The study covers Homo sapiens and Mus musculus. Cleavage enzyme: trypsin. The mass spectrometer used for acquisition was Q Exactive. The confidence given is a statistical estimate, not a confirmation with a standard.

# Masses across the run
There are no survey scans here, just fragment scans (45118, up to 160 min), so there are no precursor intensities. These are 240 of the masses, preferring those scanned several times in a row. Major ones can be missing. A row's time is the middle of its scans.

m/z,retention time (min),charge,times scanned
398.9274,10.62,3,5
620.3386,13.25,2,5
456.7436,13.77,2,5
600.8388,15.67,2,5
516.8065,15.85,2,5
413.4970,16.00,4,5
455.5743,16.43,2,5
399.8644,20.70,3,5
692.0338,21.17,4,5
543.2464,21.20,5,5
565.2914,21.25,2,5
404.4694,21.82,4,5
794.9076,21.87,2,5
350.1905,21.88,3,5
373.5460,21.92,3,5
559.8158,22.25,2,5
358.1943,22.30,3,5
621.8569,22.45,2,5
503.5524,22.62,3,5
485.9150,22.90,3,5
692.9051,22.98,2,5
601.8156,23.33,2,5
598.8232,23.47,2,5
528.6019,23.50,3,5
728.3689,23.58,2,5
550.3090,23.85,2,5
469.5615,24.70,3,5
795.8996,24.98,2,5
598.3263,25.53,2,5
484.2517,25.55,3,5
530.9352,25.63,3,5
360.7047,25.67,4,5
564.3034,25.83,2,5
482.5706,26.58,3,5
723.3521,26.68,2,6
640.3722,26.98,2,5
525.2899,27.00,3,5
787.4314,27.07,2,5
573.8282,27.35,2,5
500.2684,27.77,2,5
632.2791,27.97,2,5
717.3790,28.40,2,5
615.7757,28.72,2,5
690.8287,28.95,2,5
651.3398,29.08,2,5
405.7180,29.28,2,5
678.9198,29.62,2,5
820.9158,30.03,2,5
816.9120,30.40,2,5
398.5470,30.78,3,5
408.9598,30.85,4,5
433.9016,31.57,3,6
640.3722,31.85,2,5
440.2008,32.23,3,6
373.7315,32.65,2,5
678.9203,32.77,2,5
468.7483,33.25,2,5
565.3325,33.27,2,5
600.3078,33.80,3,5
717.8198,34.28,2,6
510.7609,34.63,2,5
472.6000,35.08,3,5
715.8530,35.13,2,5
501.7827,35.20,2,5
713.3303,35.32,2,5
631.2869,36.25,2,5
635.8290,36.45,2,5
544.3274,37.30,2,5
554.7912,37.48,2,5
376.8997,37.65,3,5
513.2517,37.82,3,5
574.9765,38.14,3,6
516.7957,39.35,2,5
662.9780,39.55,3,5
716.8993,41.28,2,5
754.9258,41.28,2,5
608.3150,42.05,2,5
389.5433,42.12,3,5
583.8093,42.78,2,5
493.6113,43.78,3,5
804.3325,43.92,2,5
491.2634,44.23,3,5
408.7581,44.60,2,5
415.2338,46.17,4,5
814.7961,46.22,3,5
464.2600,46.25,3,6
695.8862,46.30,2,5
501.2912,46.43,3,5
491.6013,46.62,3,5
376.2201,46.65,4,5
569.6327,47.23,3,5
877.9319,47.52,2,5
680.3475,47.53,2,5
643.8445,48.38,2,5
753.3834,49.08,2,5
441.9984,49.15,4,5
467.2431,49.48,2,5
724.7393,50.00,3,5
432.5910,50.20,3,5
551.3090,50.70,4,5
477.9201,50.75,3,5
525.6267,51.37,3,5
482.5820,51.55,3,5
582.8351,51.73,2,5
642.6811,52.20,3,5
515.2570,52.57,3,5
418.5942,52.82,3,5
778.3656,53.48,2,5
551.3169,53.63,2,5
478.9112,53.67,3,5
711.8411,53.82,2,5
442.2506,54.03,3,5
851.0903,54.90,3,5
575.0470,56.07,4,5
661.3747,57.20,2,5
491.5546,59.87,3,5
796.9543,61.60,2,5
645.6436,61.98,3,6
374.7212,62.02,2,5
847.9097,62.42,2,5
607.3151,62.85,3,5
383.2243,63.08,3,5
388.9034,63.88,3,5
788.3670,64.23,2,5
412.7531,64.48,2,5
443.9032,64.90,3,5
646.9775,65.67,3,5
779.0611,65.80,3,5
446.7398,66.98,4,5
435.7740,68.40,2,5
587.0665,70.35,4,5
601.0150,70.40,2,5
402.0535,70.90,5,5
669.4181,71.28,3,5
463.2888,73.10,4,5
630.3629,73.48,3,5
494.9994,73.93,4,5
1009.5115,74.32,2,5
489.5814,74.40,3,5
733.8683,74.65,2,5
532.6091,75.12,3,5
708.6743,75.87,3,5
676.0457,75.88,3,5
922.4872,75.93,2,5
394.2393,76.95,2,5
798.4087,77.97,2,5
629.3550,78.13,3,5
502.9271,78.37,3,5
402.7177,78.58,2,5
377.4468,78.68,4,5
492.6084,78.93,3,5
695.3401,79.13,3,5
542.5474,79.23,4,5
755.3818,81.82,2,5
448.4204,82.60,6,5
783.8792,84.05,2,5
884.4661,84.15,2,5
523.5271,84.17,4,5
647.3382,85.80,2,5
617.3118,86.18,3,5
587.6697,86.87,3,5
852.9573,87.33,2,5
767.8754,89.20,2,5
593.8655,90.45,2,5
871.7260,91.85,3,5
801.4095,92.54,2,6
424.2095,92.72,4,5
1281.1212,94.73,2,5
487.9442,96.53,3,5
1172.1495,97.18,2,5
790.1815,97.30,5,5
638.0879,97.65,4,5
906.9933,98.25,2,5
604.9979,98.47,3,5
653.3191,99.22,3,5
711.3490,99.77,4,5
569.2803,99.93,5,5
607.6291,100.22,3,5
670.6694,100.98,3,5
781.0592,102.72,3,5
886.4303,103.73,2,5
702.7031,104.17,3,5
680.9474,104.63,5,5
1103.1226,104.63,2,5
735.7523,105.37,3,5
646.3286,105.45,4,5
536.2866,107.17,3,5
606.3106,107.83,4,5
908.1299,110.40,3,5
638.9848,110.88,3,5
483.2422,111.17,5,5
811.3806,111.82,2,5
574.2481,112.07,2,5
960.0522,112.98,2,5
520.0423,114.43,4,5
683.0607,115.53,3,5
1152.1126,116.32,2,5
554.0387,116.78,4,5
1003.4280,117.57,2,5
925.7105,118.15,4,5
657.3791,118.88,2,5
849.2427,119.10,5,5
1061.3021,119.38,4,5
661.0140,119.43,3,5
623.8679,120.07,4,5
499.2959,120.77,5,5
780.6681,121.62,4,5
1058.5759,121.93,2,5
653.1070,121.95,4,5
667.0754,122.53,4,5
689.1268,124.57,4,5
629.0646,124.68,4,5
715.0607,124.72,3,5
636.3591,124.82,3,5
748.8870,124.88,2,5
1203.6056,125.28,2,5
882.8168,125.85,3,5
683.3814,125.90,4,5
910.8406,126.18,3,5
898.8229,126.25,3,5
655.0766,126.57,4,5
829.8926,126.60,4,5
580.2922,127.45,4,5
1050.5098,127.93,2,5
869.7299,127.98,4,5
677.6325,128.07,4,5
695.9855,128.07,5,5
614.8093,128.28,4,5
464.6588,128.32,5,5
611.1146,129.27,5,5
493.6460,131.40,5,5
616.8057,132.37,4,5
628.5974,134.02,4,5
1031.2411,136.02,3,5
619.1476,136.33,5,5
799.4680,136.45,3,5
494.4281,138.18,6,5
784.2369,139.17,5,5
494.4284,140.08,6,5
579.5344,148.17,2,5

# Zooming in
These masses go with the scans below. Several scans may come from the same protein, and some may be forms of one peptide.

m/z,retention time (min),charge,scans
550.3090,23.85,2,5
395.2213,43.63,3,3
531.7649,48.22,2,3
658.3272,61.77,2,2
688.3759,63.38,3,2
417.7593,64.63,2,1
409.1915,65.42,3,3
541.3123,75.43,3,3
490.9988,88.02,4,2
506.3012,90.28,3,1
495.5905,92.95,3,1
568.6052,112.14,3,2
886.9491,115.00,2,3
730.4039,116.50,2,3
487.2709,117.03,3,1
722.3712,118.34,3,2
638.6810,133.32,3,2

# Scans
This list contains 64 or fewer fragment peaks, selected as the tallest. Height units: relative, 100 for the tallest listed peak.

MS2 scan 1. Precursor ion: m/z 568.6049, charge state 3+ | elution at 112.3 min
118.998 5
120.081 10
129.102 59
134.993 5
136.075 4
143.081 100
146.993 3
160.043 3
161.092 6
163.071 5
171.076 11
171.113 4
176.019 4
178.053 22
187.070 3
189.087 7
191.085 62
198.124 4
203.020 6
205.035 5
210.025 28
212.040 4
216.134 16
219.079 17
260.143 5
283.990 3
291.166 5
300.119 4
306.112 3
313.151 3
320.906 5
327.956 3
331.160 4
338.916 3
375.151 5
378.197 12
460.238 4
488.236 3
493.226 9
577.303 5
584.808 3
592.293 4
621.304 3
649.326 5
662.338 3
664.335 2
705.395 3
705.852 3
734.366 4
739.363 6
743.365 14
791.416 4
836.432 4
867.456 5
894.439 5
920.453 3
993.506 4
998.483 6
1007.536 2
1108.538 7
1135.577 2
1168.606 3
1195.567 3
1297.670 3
Labelled peaks:
120.081	immonium F
163.071	y2
191.085	a2
219.079	b2
291.166	y3
306.112	b3
313.151	internal-DSK-H2O
331.160	internal-DSK
375.151	internal-STEG
378.197	y4
493.226	y5
584.808	y11 2+
592.293	y6
649.326	y12 2+
734.366	y14-H2O 2+
739.363	y7
743.365	y14 2+
867.456	y8
1168.606	y11
Interpretation: SMSTEGLMKFVDSKSG
Estimated probability: 99%

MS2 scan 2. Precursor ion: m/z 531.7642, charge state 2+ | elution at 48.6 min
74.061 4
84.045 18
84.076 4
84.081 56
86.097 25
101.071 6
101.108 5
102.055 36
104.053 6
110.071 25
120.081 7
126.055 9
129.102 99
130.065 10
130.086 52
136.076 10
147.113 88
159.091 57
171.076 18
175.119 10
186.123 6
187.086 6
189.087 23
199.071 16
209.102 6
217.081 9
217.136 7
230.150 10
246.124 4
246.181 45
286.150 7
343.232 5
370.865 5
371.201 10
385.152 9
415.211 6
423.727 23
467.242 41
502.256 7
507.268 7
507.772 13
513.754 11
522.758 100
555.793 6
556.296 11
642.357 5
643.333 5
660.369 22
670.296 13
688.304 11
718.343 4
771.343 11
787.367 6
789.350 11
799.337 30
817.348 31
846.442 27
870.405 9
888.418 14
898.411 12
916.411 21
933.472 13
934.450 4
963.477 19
Labelled peaks:
84.045	immonium E-H2O
84.081	immonium K-NH3
101.108	immonium K
102.055	a1
129.102	y1-H2O
130.086	y1-NH3
147.113	y1
159.091	immonium W
189.087	a2
199.071	b2-H2O
217.081	b2
246.181	y2
286.150	internal-ER
385.152	b3-H2O
415.211	y6-NH3 2+
423.727	y6 2+
467.242	y7 2+
522.758	prec-H2O 2+
642.357	y5-H2O
643.333	y5-NH3
660.369	y5
670.296	b5-H2O
688.304	b5
789.350	a6
799.337	b6-H2O
817.348	b6
846.442	y6
888.418	a7
898.411	b7-H2O
916.411	b7
933.472	y7
Interpretation: ESWEREVK
Estimated probability: 99%

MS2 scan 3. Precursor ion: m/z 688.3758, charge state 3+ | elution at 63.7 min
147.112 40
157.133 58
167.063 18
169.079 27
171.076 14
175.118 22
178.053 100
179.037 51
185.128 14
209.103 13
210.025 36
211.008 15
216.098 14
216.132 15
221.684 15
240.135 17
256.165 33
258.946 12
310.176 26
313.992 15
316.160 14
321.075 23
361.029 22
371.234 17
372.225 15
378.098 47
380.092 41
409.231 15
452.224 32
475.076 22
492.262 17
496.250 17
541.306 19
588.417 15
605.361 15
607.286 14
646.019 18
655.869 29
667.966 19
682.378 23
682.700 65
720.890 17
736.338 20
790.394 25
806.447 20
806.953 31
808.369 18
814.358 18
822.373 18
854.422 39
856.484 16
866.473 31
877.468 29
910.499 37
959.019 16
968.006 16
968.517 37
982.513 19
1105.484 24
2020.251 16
Labelled peaks:
147.112	y1
216.132	a2
310.176	y2
452.224	b4
541.306	b10 2+
655.869	y11 2+
682.378	prec-H2O 3+
682.700	prec-NH3 3+
806.447	y14 2+
806.953	y14 2+ iso1
854.422	y7
866.473	b8
877.468	b16 2+
910.499	y16 2+
959.019	b17 2+
968.006	y17 2+
982.513	y8
Interpretation: KDAHSTLLSKKETSNLYK
Estimated probability: 99%

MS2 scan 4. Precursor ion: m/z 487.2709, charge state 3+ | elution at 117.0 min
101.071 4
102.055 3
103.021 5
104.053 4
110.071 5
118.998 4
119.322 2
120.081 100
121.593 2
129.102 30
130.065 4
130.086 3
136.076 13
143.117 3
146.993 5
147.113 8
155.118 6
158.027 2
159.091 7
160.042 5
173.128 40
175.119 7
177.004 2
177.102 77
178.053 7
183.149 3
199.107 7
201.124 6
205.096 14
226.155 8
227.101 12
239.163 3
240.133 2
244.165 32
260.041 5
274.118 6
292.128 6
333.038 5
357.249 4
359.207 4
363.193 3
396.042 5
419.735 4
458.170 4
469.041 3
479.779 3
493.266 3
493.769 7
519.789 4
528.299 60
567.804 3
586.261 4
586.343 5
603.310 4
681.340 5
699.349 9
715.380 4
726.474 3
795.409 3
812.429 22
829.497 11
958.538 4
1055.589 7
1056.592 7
Labelled peaks:
101.071	immonium Q
102.055	immonium E
120.081	immonium F
129.102	y1-H2O
130.086	y1-NH3
147.113	y1
173.128	internal-SI-CO
177.102	a2
199.107	internal-PE-CO
201.124	internal-SI
205.096	b2
226.155	y2-H2O
227.101	internal-PE
244.165	y2
274.118	b3-H2O
292.128	b3
357.249	y3
458.170	internal-PECQ
519.789	y9-NH3 2+
528.299	y9 2+
586.261	internal-PECQK
699.349	internal-PECQKL
829.497	y7
958.538	y8
1055.589	y9
1056.592	y9 iso1
Interpretation: GFSIPECQKLLPK
Estimated probability: 99%

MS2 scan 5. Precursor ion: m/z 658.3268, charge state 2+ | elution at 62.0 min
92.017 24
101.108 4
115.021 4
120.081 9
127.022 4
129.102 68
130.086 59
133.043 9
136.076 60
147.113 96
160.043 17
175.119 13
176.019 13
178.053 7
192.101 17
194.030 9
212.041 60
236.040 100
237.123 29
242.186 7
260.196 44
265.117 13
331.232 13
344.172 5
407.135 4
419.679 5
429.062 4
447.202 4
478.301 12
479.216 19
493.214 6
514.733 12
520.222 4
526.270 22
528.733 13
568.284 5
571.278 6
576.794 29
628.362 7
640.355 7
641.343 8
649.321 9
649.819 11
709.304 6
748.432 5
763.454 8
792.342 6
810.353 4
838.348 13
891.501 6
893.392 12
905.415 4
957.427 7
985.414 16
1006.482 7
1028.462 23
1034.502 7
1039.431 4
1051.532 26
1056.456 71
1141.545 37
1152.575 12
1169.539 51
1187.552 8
Labelled peaks:
101.108	immonium K
120.081	immonium F
129.102	y1-H2O
130.086	y1-NH3
133.043	immonium C(cam)
136.076	immonium Y
147.113	y1
237.123	a2
242.186	y2-H2O
260.196	y2
265.117	b2
331.232	y3
407.135	b3-H2O
419.679	b6 2+
478.301	y4
493.214	b7 2+
520.222	b8-NH3 2+
526.270	y8 2+
528.733	b8 2+
568.284	y9-NH3 2+
576.794	y9 2+
649.321	prec-H2O 2+
649.819	prec-NH3 2+
709.304	b5
810.353	a6
838.348	b6
891.501	y7
957.427	a7
985.414	b7
1028.462	a8
1034.502	y8-NH3
1039.431	b8-NH3
1051.532	y8
1056.456	b8
1141.545	a9
1152.575	y9
1169.539	b9
Interpretation: YTC(+57.02)QREFALK
Estimated probability: 99%

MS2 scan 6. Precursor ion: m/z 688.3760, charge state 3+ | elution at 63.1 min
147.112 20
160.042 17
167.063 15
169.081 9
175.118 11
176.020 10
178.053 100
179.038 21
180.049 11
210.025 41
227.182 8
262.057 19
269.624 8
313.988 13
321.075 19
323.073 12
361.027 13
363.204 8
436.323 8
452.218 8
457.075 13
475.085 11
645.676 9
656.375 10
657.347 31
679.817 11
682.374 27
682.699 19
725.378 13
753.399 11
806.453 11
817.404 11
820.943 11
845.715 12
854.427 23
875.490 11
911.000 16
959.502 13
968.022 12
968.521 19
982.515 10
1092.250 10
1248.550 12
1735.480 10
Same precursor as scan 3. Shared peaks include that scan's b4, y1, y7, y8, y14 2+ and y17 2+.
Labelled peaks:
147.112	y1
452.218	b4
645.676	y17 3+
682.374	prec-H2O 3+
682.699	prec-NH3 3+
725.378	y6
753.399	b7
806.453	y14 2+
820.943	b15 2+
854.427	y7
959.502	y17-NH3 2+
968.022	y17 2+
968.521	y17 2+ iso1
982.515	y8
Interpretation: KDAHSTLLSKKETSNLYK
Estimated probability: 90%

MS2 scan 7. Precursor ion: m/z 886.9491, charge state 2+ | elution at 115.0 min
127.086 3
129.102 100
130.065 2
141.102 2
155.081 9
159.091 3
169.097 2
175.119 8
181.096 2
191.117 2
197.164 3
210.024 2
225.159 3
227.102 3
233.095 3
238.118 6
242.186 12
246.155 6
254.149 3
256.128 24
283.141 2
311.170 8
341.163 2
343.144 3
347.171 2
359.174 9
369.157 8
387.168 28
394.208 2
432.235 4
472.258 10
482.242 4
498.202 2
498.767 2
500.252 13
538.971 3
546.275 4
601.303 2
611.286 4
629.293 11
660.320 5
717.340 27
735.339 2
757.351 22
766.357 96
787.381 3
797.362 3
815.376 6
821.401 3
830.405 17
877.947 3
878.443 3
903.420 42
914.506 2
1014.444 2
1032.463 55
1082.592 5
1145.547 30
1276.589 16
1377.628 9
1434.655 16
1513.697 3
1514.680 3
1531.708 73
Labelled peaks:
127.086	internal-PG-CO
155.081	internal-PG
159.091	immonium W
175.119	y1
225.159	b2-NH3
233.095	internal-TM
238.118	internal-PGT-H2O
242.186	b2
246.155	y2
256.128	internal-PGT
387.168	internal-PGTM
432.235	y3
500.252	internal-PGTMI
546.275	y4
629.293	internal-PGTMIE
660.320	y5
717.340	y6
757.351	y13-H2O 2+
766.357	y13 2+
821.401	y14-H2O 2+
830.405	y14 2+
877.947	prec-H2O 2+
878.443	prec-H2O 2+ iso1
903.420	y7
1014.444	y8-H2O
1032.463	y8
1145.547	y9
1276.589	y10
1377.628	y11
1434.655	y12
1513.697	y13-H2O
1514.680	y13-NH3
1531.708	y13
Interpretation: LKPGTMIEWGNNWAR
Estimated probability: 99%

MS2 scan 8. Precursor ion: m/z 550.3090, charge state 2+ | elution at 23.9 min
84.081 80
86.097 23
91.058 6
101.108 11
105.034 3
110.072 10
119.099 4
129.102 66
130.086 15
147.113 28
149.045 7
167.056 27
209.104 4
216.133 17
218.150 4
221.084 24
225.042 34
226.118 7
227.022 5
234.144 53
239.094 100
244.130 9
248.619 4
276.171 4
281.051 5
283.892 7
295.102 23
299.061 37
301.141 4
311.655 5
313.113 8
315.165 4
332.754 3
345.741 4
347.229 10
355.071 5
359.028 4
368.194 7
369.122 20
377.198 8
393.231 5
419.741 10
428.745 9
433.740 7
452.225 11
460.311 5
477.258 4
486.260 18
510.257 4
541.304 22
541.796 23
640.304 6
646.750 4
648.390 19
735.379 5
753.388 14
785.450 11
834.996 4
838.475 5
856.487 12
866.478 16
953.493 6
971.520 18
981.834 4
Against scan 3, this peptide measures about 963.50 Da lighter. Shared peaks include that scan's b4, b8 and y1. Shifted by that mass, divided by the ion's charge: scan 3's b17 2+ to 477.258 (b9 2+ here), y16 2+ to 428.745 (y8 2+ here), y17 2+ to 486.260 (y9 2+ here).
Labelled peaks:
84.081	immonium K-NH3
86.097	immonium L/I
101.108	a1
110.072	immonium H
129.102	y1-H2O
130.086	y1-NH3
147.113	y1
209.104	internal-AH
216.133	a2
226.118	b2-H2O
234.144	y2
244.130	b2
311.655	b6-H2O 2+
315.165	b3
347.229	y3
368.194	b7-H2O 2+
377.198	b7 2+
393.231	y7 2+
419.741	y8-H2O 2+
428.745	y8 2+
433.740	b8 2+
452.225	b4
460.311	y4
477.258	b9 2+
486.260	y9 2+
541.304	prec-H2O 2+
541.796	prec-NH3 2+
640.304	b6
648.390	y6
735.379	b7-H2O
753.388	b7
785.450	y7
838.475	y8-H2O
856.487	y8
866.478	b8
953.493	b9
971.520	y9
Interpretation: KDAHSTLLSK
Estimated probability: 99%

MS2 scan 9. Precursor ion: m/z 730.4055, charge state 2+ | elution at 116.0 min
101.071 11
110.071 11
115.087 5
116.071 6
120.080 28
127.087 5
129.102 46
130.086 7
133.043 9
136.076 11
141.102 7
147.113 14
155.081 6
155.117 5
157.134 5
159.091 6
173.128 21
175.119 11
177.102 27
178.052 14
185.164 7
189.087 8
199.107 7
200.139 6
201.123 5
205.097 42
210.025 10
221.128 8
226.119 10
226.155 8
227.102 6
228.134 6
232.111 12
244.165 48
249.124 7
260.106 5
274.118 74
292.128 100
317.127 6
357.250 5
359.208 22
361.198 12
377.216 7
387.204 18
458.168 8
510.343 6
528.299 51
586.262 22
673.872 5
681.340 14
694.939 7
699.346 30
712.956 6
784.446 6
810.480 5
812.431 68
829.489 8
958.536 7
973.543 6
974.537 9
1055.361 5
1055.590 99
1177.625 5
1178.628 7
The same neutral mass as scan 4, at another charge. Shared peaks include scan 4's b3, y1, y2, y3, y7, y8, y9 and y9 2+.
Labelled peaks:
101.071	immonium Q
120.080	immonium F
129.102	y1-H2O
130.086	y1-NH3
147.113	y1
173.128	internal-SI-CO
177.102	a2
199.107	internal-PE-CO
201.123	internal-SI
205.097	b2
226.155	y2-H2O
227.102	internal-PE
244.165	y2
274.118	b3-H2O
292.128	b3
357.250	y3
387.204	b4-H2O
458.168	internal-PECQ
528.299	y9 2+
586.262	internal-PECQK
699.346	internal-PECQKL
829.489	y7
958.536	y8
1055.590	y9
Interpretation: GFSIPECQKLLPK
Estimated probability: 99%

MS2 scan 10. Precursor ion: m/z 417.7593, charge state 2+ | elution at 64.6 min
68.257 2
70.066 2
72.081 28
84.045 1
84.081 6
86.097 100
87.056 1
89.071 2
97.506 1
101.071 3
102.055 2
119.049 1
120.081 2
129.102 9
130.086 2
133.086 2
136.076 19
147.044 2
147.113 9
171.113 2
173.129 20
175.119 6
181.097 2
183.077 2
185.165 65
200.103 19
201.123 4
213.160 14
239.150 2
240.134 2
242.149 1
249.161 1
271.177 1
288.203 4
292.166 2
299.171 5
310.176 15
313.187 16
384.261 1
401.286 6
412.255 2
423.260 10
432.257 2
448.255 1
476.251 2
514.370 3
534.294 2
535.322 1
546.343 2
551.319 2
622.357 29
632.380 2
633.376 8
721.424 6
Labelled peaks:
72.081	immonium V
84.045	immonium Q-NH3
84.081	immonium K-NH3
86.097	immonium L/I
101.071	immonium Q
129.102	y1-H2O
130.086	y1-NH3
136.076	immonium Y
147.113	y1
171.113	internal-VA
185.165	a2
200.103	internal-AQ
213.160	b2
242.149	internal-QL
292.166	y2-H2O
299.171	internal-VAQ
310.176	y2
313.187	internal-AQL
384.261	a4
412.255	b4
423.260	y3
476.251	internal-AQLY
534.294	y4-NH3
551.319	y4
622.357	y5
721.424	y6
Interpretation: LVAQLYK
Estimated probability: 99%

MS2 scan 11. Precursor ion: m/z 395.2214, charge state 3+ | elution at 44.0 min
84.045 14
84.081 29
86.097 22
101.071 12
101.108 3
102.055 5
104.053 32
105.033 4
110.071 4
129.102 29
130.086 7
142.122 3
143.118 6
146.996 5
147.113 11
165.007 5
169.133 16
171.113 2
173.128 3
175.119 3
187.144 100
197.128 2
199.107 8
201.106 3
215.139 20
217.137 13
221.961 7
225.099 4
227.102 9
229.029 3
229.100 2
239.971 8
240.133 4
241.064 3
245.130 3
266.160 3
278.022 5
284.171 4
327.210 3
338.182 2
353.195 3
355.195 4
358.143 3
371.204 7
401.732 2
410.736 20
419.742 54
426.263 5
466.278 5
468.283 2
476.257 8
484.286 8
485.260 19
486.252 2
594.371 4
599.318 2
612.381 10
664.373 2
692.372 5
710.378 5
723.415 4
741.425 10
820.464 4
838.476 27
Labelled peaks:
84.045	immonium E-H2O
84.081	immonium K-NH3
86.097	immonium L/I
101.108	immonium K
102.055	immonium E
104.053	immonium M
110.071	immonium H
129.102	y1-H2O
130.086	y1-NH3
147.113	y1
187.144	a2
197.128	b2-H2O
199.107	internal-PE-CO
201.106	internal-MP-CO
215.139	b2
217.137	internal-LM-CO
225.099	internal-SH
227.102	internal-PE
229.100	internal-MP
245.130	internal-LM
266.160	y2-H2O
284.171	y2
338.182	internal-LSH
353.195	y3-H2O
355.195	internal-PEK
358.143	internal-MPE
371.204	y3
410.736	y7-H2O 2+
419.742	y7 2+
466.278	y4-H2O
468.283	internal-PEKL
476.257	y8-H2O 2+
484.286	y4
485.260	y8 2+
594.371	y5-H2O
612.381	y5
692.372	internal-PEKLSH
723.415	y6-H2O
741.425	y6
820.464	y7-H2O
838.476	y7
Interpretation: TLMPEKLSHK
Estimated probability: 99%

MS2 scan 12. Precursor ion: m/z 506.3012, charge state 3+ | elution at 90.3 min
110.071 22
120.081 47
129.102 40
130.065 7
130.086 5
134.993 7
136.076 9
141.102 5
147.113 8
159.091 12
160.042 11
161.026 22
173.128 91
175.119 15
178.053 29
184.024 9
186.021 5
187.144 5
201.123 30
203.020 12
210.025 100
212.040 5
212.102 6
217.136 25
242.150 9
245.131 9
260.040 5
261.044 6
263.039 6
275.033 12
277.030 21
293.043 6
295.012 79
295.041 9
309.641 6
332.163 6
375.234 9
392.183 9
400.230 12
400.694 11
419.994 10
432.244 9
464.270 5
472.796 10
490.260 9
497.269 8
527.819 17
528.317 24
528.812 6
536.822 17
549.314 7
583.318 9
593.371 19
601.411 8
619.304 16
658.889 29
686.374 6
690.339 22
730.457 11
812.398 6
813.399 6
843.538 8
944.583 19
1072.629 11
Labelled peaks:
129.102	y1-H2O
130.086	y1-NH3
147.113	y1
173.128	a2
201.123	b2
332.163	b3
472.796	y8 2+
527.819	y9-H2O 2+
528.317	y9-NH3 2+
536.822	y9 2+
593.371	y10 2+
601.411	y5
658.889	y11 2+
730.457	y6
843.538	y7
944.583	y8
1072.629	y9
Interpretation: SLMIQTLEAVKRK
Estimated probability: 99%

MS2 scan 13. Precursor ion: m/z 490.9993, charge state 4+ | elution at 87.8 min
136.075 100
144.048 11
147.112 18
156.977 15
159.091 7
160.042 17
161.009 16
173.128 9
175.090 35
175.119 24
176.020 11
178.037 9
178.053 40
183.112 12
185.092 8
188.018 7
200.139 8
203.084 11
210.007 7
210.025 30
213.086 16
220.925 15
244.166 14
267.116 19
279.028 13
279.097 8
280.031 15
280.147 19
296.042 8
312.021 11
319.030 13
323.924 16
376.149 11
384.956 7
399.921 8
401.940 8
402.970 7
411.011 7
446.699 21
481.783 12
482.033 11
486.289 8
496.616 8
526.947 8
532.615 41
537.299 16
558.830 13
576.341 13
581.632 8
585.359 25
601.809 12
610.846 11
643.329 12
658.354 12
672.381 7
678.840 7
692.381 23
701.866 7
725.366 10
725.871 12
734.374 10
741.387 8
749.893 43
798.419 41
Labelled peaks:
136.075	immonium Y
147.112	y1
159.091	immonium W
175.090	a2
203.084	b2
376.149	internal-YPD
532.615	y12 3+
610.846	y9 2+
692.381	y10 2+
749.893	y11 2+
798.419	y12 2+
Interpretation: AMYPDYFAKREQWKK
Estimated probability: 90%

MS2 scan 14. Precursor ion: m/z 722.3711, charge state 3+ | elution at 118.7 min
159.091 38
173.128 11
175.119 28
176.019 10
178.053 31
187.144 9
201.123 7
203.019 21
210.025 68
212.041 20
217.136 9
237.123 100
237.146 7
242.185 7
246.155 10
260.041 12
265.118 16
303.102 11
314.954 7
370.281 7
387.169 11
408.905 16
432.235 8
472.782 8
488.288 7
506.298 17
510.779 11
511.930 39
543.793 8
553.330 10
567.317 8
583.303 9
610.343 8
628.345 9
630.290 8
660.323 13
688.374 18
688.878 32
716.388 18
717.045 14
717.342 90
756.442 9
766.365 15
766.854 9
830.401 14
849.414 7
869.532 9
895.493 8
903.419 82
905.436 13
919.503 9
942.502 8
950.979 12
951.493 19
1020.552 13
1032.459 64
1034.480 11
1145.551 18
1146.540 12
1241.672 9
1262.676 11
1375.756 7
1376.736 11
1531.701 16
Against scan 7, this peptide measures about 392.21 Da heavier. The peaks in common include that scan's y5, y6, y7, y8, y9, y13, y13 2+ and y14 2+.
Labelled peaks:
159.091	immonium W
175.119	y1
237.123	a2
242.185	internal-KL
246.155	y2
265.118	b2
370.281	internal-KLK
387.169	internal-PGTM
432.235	y3
488.288	b4-H2O
506.298	b4
510.779	b9 2+
567.317	b10 2+
630.290	y10-NH3 2+
660.323	y5
717.342	y6
766.365	y13 2+
830.401	y14 2+
903.419	y7
950.979	y16 2+
1020.552	b9
1032.459	y8
1145.551	y9
1262.676	b11
1531.701	y13
Interpretation: TYKLKPGTMIEWGNNWAR
Estimated probability: 99%

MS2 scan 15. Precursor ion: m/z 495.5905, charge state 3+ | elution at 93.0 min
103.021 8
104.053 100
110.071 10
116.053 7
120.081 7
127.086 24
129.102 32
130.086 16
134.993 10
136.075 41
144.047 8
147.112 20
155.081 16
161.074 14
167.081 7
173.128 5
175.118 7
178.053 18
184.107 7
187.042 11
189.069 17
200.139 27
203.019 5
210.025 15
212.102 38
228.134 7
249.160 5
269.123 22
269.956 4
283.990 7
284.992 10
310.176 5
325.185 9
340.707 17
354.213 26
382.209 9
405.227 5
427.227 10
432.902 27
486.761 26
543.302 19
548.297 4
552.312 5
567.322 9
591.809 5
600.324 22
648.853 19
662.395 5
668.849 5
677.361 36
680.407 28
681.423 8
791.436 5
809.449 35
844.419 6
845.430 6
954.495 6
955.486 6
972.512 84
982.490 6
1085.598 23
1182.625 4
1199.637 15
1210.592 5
Labelled peaks:
104.053	immonium M
127.086	internal-GP-CO
129.102	y1-H2O
130.086	y1-NH3
136.075	immonium Y
147.112	y1
155.081	internal-GP
161.074	a2
184.107	internal-PN-CO
189.069	b2
200.139	internal-NI-CO
212.102	internal-PN
228.134	internal-NI
269.123	internal-GPN
310.176	y2
325.185	internal-PNI
340.707	y5 2+
382.209	internal-GPNI
405.227	y6 2+
432.902	y10 3+
486.761	y7 2+
543.302	y8 2+
567.322	y4
591.809	y9-NH3 2+
600.324	y9 2+
648.853	y10 2+
662.395	y5-H2O
668.849	y11-NH3 2+
677.361	y11 2+
680.407	y5
791.436	y6-H2O
809.449	y6
954.495	y7-H2O
955.486	y7-NH3
972.512	y7
1085.598	y8
1199.637	y9
Interpretation: MGPNIYELRTYK
Estimated probability: 99%

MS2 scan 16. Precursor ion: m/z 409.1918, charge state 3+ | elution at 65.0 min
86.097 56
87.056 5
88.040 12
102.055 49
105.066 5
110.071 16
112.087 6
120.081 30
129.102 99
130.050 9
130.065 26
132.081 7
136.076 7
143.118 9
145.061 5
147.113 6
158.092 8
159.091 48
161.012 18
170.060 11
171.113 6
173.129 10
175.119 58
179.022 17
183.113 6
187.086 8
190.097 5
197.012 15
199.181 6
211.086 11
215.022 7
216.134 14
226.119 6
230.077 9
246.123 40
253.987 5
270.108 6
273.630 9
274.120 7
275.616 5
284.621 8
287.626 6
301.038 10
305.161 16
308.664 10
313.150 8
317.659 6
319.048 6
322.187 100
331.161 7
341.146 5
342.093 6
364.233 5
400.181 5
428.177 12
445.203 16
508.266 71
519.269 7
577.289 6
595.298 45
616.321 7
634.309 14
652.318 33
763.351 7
Labelled peaks:
87.056	immonium N
88.040	immonium D
102.055	immonium E
112.087	immonium R-NH3
120.081	immonium F
145.061	internal-GS
158.092	y1-NH3
159.091	immonium W
175.119	y1
216.134	b2
230.077	internal-DN
246.123	y3-NH3 2+
274.120	internal-SW
287.626	b5 2+
305.161	y2-NH3
313.150	b3-H2O
317.659	y5-H2O 2+
322.187	y2
331.161	b3
428.177	b4-NH3
445.203	b4
508.266	y3
577.289	y4-H2O
595.298	y4
634.309	y5-H2O
652.318	y5
763.351	y6-H2O
Interpretation: SKDNEGSWFR
Estimated probability: 99%

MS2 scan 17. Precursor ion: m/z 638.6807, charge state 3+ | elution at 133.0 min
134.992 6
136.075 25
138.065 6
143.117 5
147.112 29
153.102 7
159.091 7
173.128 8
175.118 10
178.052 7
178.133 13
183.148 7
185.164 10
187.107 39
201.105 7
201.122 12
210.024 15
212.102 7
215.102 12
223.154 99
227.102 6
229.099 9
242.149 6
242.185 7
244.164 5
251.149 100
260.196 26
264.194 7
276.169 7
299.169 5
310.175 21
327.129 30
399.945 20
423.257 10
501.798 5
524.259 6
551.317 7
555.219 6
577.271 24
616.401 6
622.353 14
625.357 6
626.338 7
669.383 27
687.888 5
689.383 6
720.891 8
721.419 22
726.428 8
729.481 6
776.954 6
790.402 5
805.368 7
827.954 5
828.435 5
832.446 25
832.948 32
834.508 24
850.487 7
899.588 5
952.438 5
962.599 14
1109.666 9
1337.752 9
Against scan 10, the neutral mass is about 1079.52 Da heavier. Shared peaks include that scan's y1, y2, y3, y4, y5 and y6.
Labelled peaks:
136.075	immonium Y
147.112	y1
201.105	internal-PM-CO
212.102	internal-PN
223.154	a2
229.099	internal-PM
242.149	internal-QL
242.185	internal-KL
251.149	b2
276.169	internal-FK
299.169	internal-VAQ
310.175	y2
327.129	internal-PND
423.257	y3
551.317	y4
555.219	internal-PNDPM
577.271	b5
622.353	y5
669.383	y11 2+
721.419	y6
805.368	b7
832.446	y14 2+
832.948	y14 2+ iso1
834.508	y7
952.438	b8
962.599	y8
1109.666	y9
1337.752	y11
Interpretation: HLPNDPMFKLVAQLYK
Estimated probability: 99%

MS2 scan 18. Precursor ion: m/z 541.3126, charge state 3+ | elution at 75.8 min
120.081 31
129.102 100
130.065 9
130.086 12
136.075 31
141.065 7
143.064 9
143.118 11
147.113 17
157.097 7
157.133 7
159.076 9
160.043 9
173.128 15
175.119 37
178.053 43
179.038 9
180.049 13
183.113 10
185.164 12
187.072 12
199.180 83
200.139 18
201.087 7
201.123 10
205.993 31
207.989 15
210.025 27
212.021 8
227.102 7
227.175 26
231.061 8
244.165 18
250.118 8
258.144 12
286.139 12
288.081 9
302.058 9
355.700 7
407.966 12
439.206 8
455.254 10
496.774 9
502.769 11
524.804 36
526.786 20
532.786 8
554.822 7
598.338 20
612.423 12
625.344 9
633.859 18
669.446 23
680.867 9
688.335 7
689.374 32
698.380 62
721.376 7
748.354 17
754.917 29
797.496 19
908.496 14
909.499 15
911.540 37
Labelled peaks:
120.081	immonium F
175.119	y1
199.180	a2
200.139	y3-NH3 2+
201.087	internal-EA
227.175	b2
524.804	y9 2+
598.338	y10 2+
612.423	y5
625.344	y11-NH3 2+
633.859	y11 2+
669.446	y6
689.374	y12-H2O 2+
698.380	y12 2+
754.917	y13 2+
797.496	y7
911.540	y8
Interpretation: LLEAFHNQGPVIKR
Estimated probability: 99%

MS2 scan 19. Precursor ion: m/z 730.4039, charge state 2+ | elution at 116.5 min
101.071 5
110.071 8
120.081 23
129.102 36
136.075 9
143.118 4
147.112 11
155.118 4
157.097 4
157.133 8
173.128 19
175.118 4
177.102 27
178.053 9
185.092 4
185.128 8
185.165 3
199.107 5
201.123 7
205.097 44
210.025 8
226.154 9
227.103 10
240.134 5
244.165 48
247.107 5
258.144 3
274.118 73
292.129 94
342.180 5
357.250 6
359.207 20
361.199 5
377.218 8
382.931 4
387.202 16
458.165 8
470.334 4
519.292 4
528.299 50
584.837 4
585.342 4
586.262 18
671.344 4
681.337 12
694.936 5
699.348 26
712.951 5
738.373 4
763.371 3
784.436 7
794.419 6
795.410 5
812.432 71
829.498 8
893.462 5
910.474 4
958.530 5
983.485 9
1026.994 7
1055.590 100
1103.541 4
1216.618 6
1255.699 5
The same neutral mass as scan 4, at another charge. The peaks in common include scan 4's b3, y1, y2, y3, y7, y8, y9 and y9 2+.
Labelled peaks:
101.071	immonium Q
120.081	immonium F
129.102	y1-H2O
147.112	y1
173.128	internal-SI-CO
177.102	a2
199.107	internal-PE-CO
201.123	internal-SI
205.097	b2
226.154	y2-H2O
227.103	internal-PE
244.165	y2
274.118	b3-H2O
292.129	b3
357.250	y3
387.202	b4-H2O
470.334	y4
519.292	y9-H2O 2+
528.299	y9 2+
584.837	y10 2+
585.342	y10 2+ iso1
586.262	internal-PECQK
699.348	internal-PECQKL
829.498	y7
958.530	y8
1055.590	y9
1103.541	b10
1216.618	b11
1255.699	y11
Interpretation: GFSIPECQKLLPK
Estimated probability: 99%

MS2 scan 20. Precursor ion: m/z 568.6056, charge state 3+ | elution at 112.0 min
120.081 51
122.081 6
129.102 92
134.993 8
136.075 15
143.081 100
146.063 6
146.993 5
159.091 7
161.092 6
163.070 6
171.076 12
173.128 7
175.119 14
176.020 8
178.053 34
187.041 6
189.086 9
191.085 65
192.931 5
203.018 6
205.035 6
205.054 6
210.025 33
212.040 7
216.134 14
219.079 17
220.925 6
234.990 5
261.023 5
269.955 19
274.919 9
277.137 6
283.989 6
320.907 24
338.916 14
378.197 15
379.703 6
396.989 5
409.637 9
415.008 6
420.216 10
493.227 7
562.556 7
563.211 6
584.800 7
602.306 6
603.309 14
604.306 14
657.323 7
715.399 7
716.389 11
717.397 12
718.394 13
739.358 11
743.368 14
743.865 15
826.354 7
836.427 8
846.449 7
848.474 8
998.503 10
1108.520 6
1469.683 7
Same precursor as scan 1 and at about the same time. Recurring here: that scan's b2, y2, y4, y5, y7, y11 2+ and y14 2+.
Labelled peaks:
120.081	immonium F
163.070	y2
191.085	a2
219.079	b2
378.197	y4
493.227	y5
584.800	y11 2+
739.358	y7
743.368	y14 2+
743.865	y14 2+ iso1
998.503	y9
Interpretation: SMSTEGLMKFVDSKSG
Estimated probability: 90%

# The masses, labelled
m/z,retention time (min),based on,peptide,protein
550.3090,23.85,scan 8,KDAHSTLLSK,NIPSNAP1
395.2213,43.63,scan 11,TLMPEKLSHK,MRPS7
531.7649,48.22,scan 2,ESWEREVK,NDUFB9
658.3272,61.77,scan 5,YTC(+57.02)QREFALK,CS
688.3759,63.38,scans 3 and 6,KDAHSTLLSKKETSNLYK,NIPSNAP1
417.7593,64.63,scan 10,LVAQLYK,CS
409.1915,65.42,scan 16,SKDNEGSWFR,NIPSNAP1
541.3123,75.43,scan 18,LLEAFHNQGPVIKR,MRPS7
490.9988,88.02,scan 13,AMYPDYFAKREQWKK,NDUFB9
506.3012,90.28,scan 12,SLMIQTLEAVKRK,MRPS7
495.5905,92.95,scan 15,MGPNIYELRTYK,NIPSNAP1
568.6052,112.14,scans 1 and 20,SMSTEGLMKFVDSKSG,CS
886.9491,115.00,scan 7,LKPGTMIEWGNNWAR,NIPSNAP1
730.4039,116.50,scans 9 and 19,GFSIPECQKLLPK,CS
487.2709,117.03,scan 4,GFSIPECQKLLPK,CS
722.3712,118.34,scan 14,TYKLKPGTMIEWGNNWAR,NIPSNAP1
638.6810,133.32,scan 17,HLPNDPMFKLVAQLYK,CS

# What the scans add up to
- Scans 1, 4, 5, 9, 10, 17, 19 and 20: 5 peptides of Citrate synthase, mitochondrial (CS, O75390). These scans cover residues 95-107, 357-382 and 451-466 of its 466 residues.
- Scans 2 and 13: 2 peptides of NADH dehydrogenase [ubiquinone] 1 beta subcomplex subunit 9 (NDUFB9, Q9Y6M9). These scans cover residues 113-127 and 131-138 of its 179 residues.
- Scans 3, 6, 7, 8, 14, 15 and 16: 6 peptides of Protein NipSnap homolog 1 (NIPSNAP1, Q9BPW8). These scans cover residues 36-45, 56-73 and 180-206 of its 284 residues.
- Scans 11, 12 and 18: 3 peptides of Small ribosomal subunit protein uS7m (MRPS7, Q9Y2R9). These scans cover residues 109-121 and 199-222 of its 242 residues.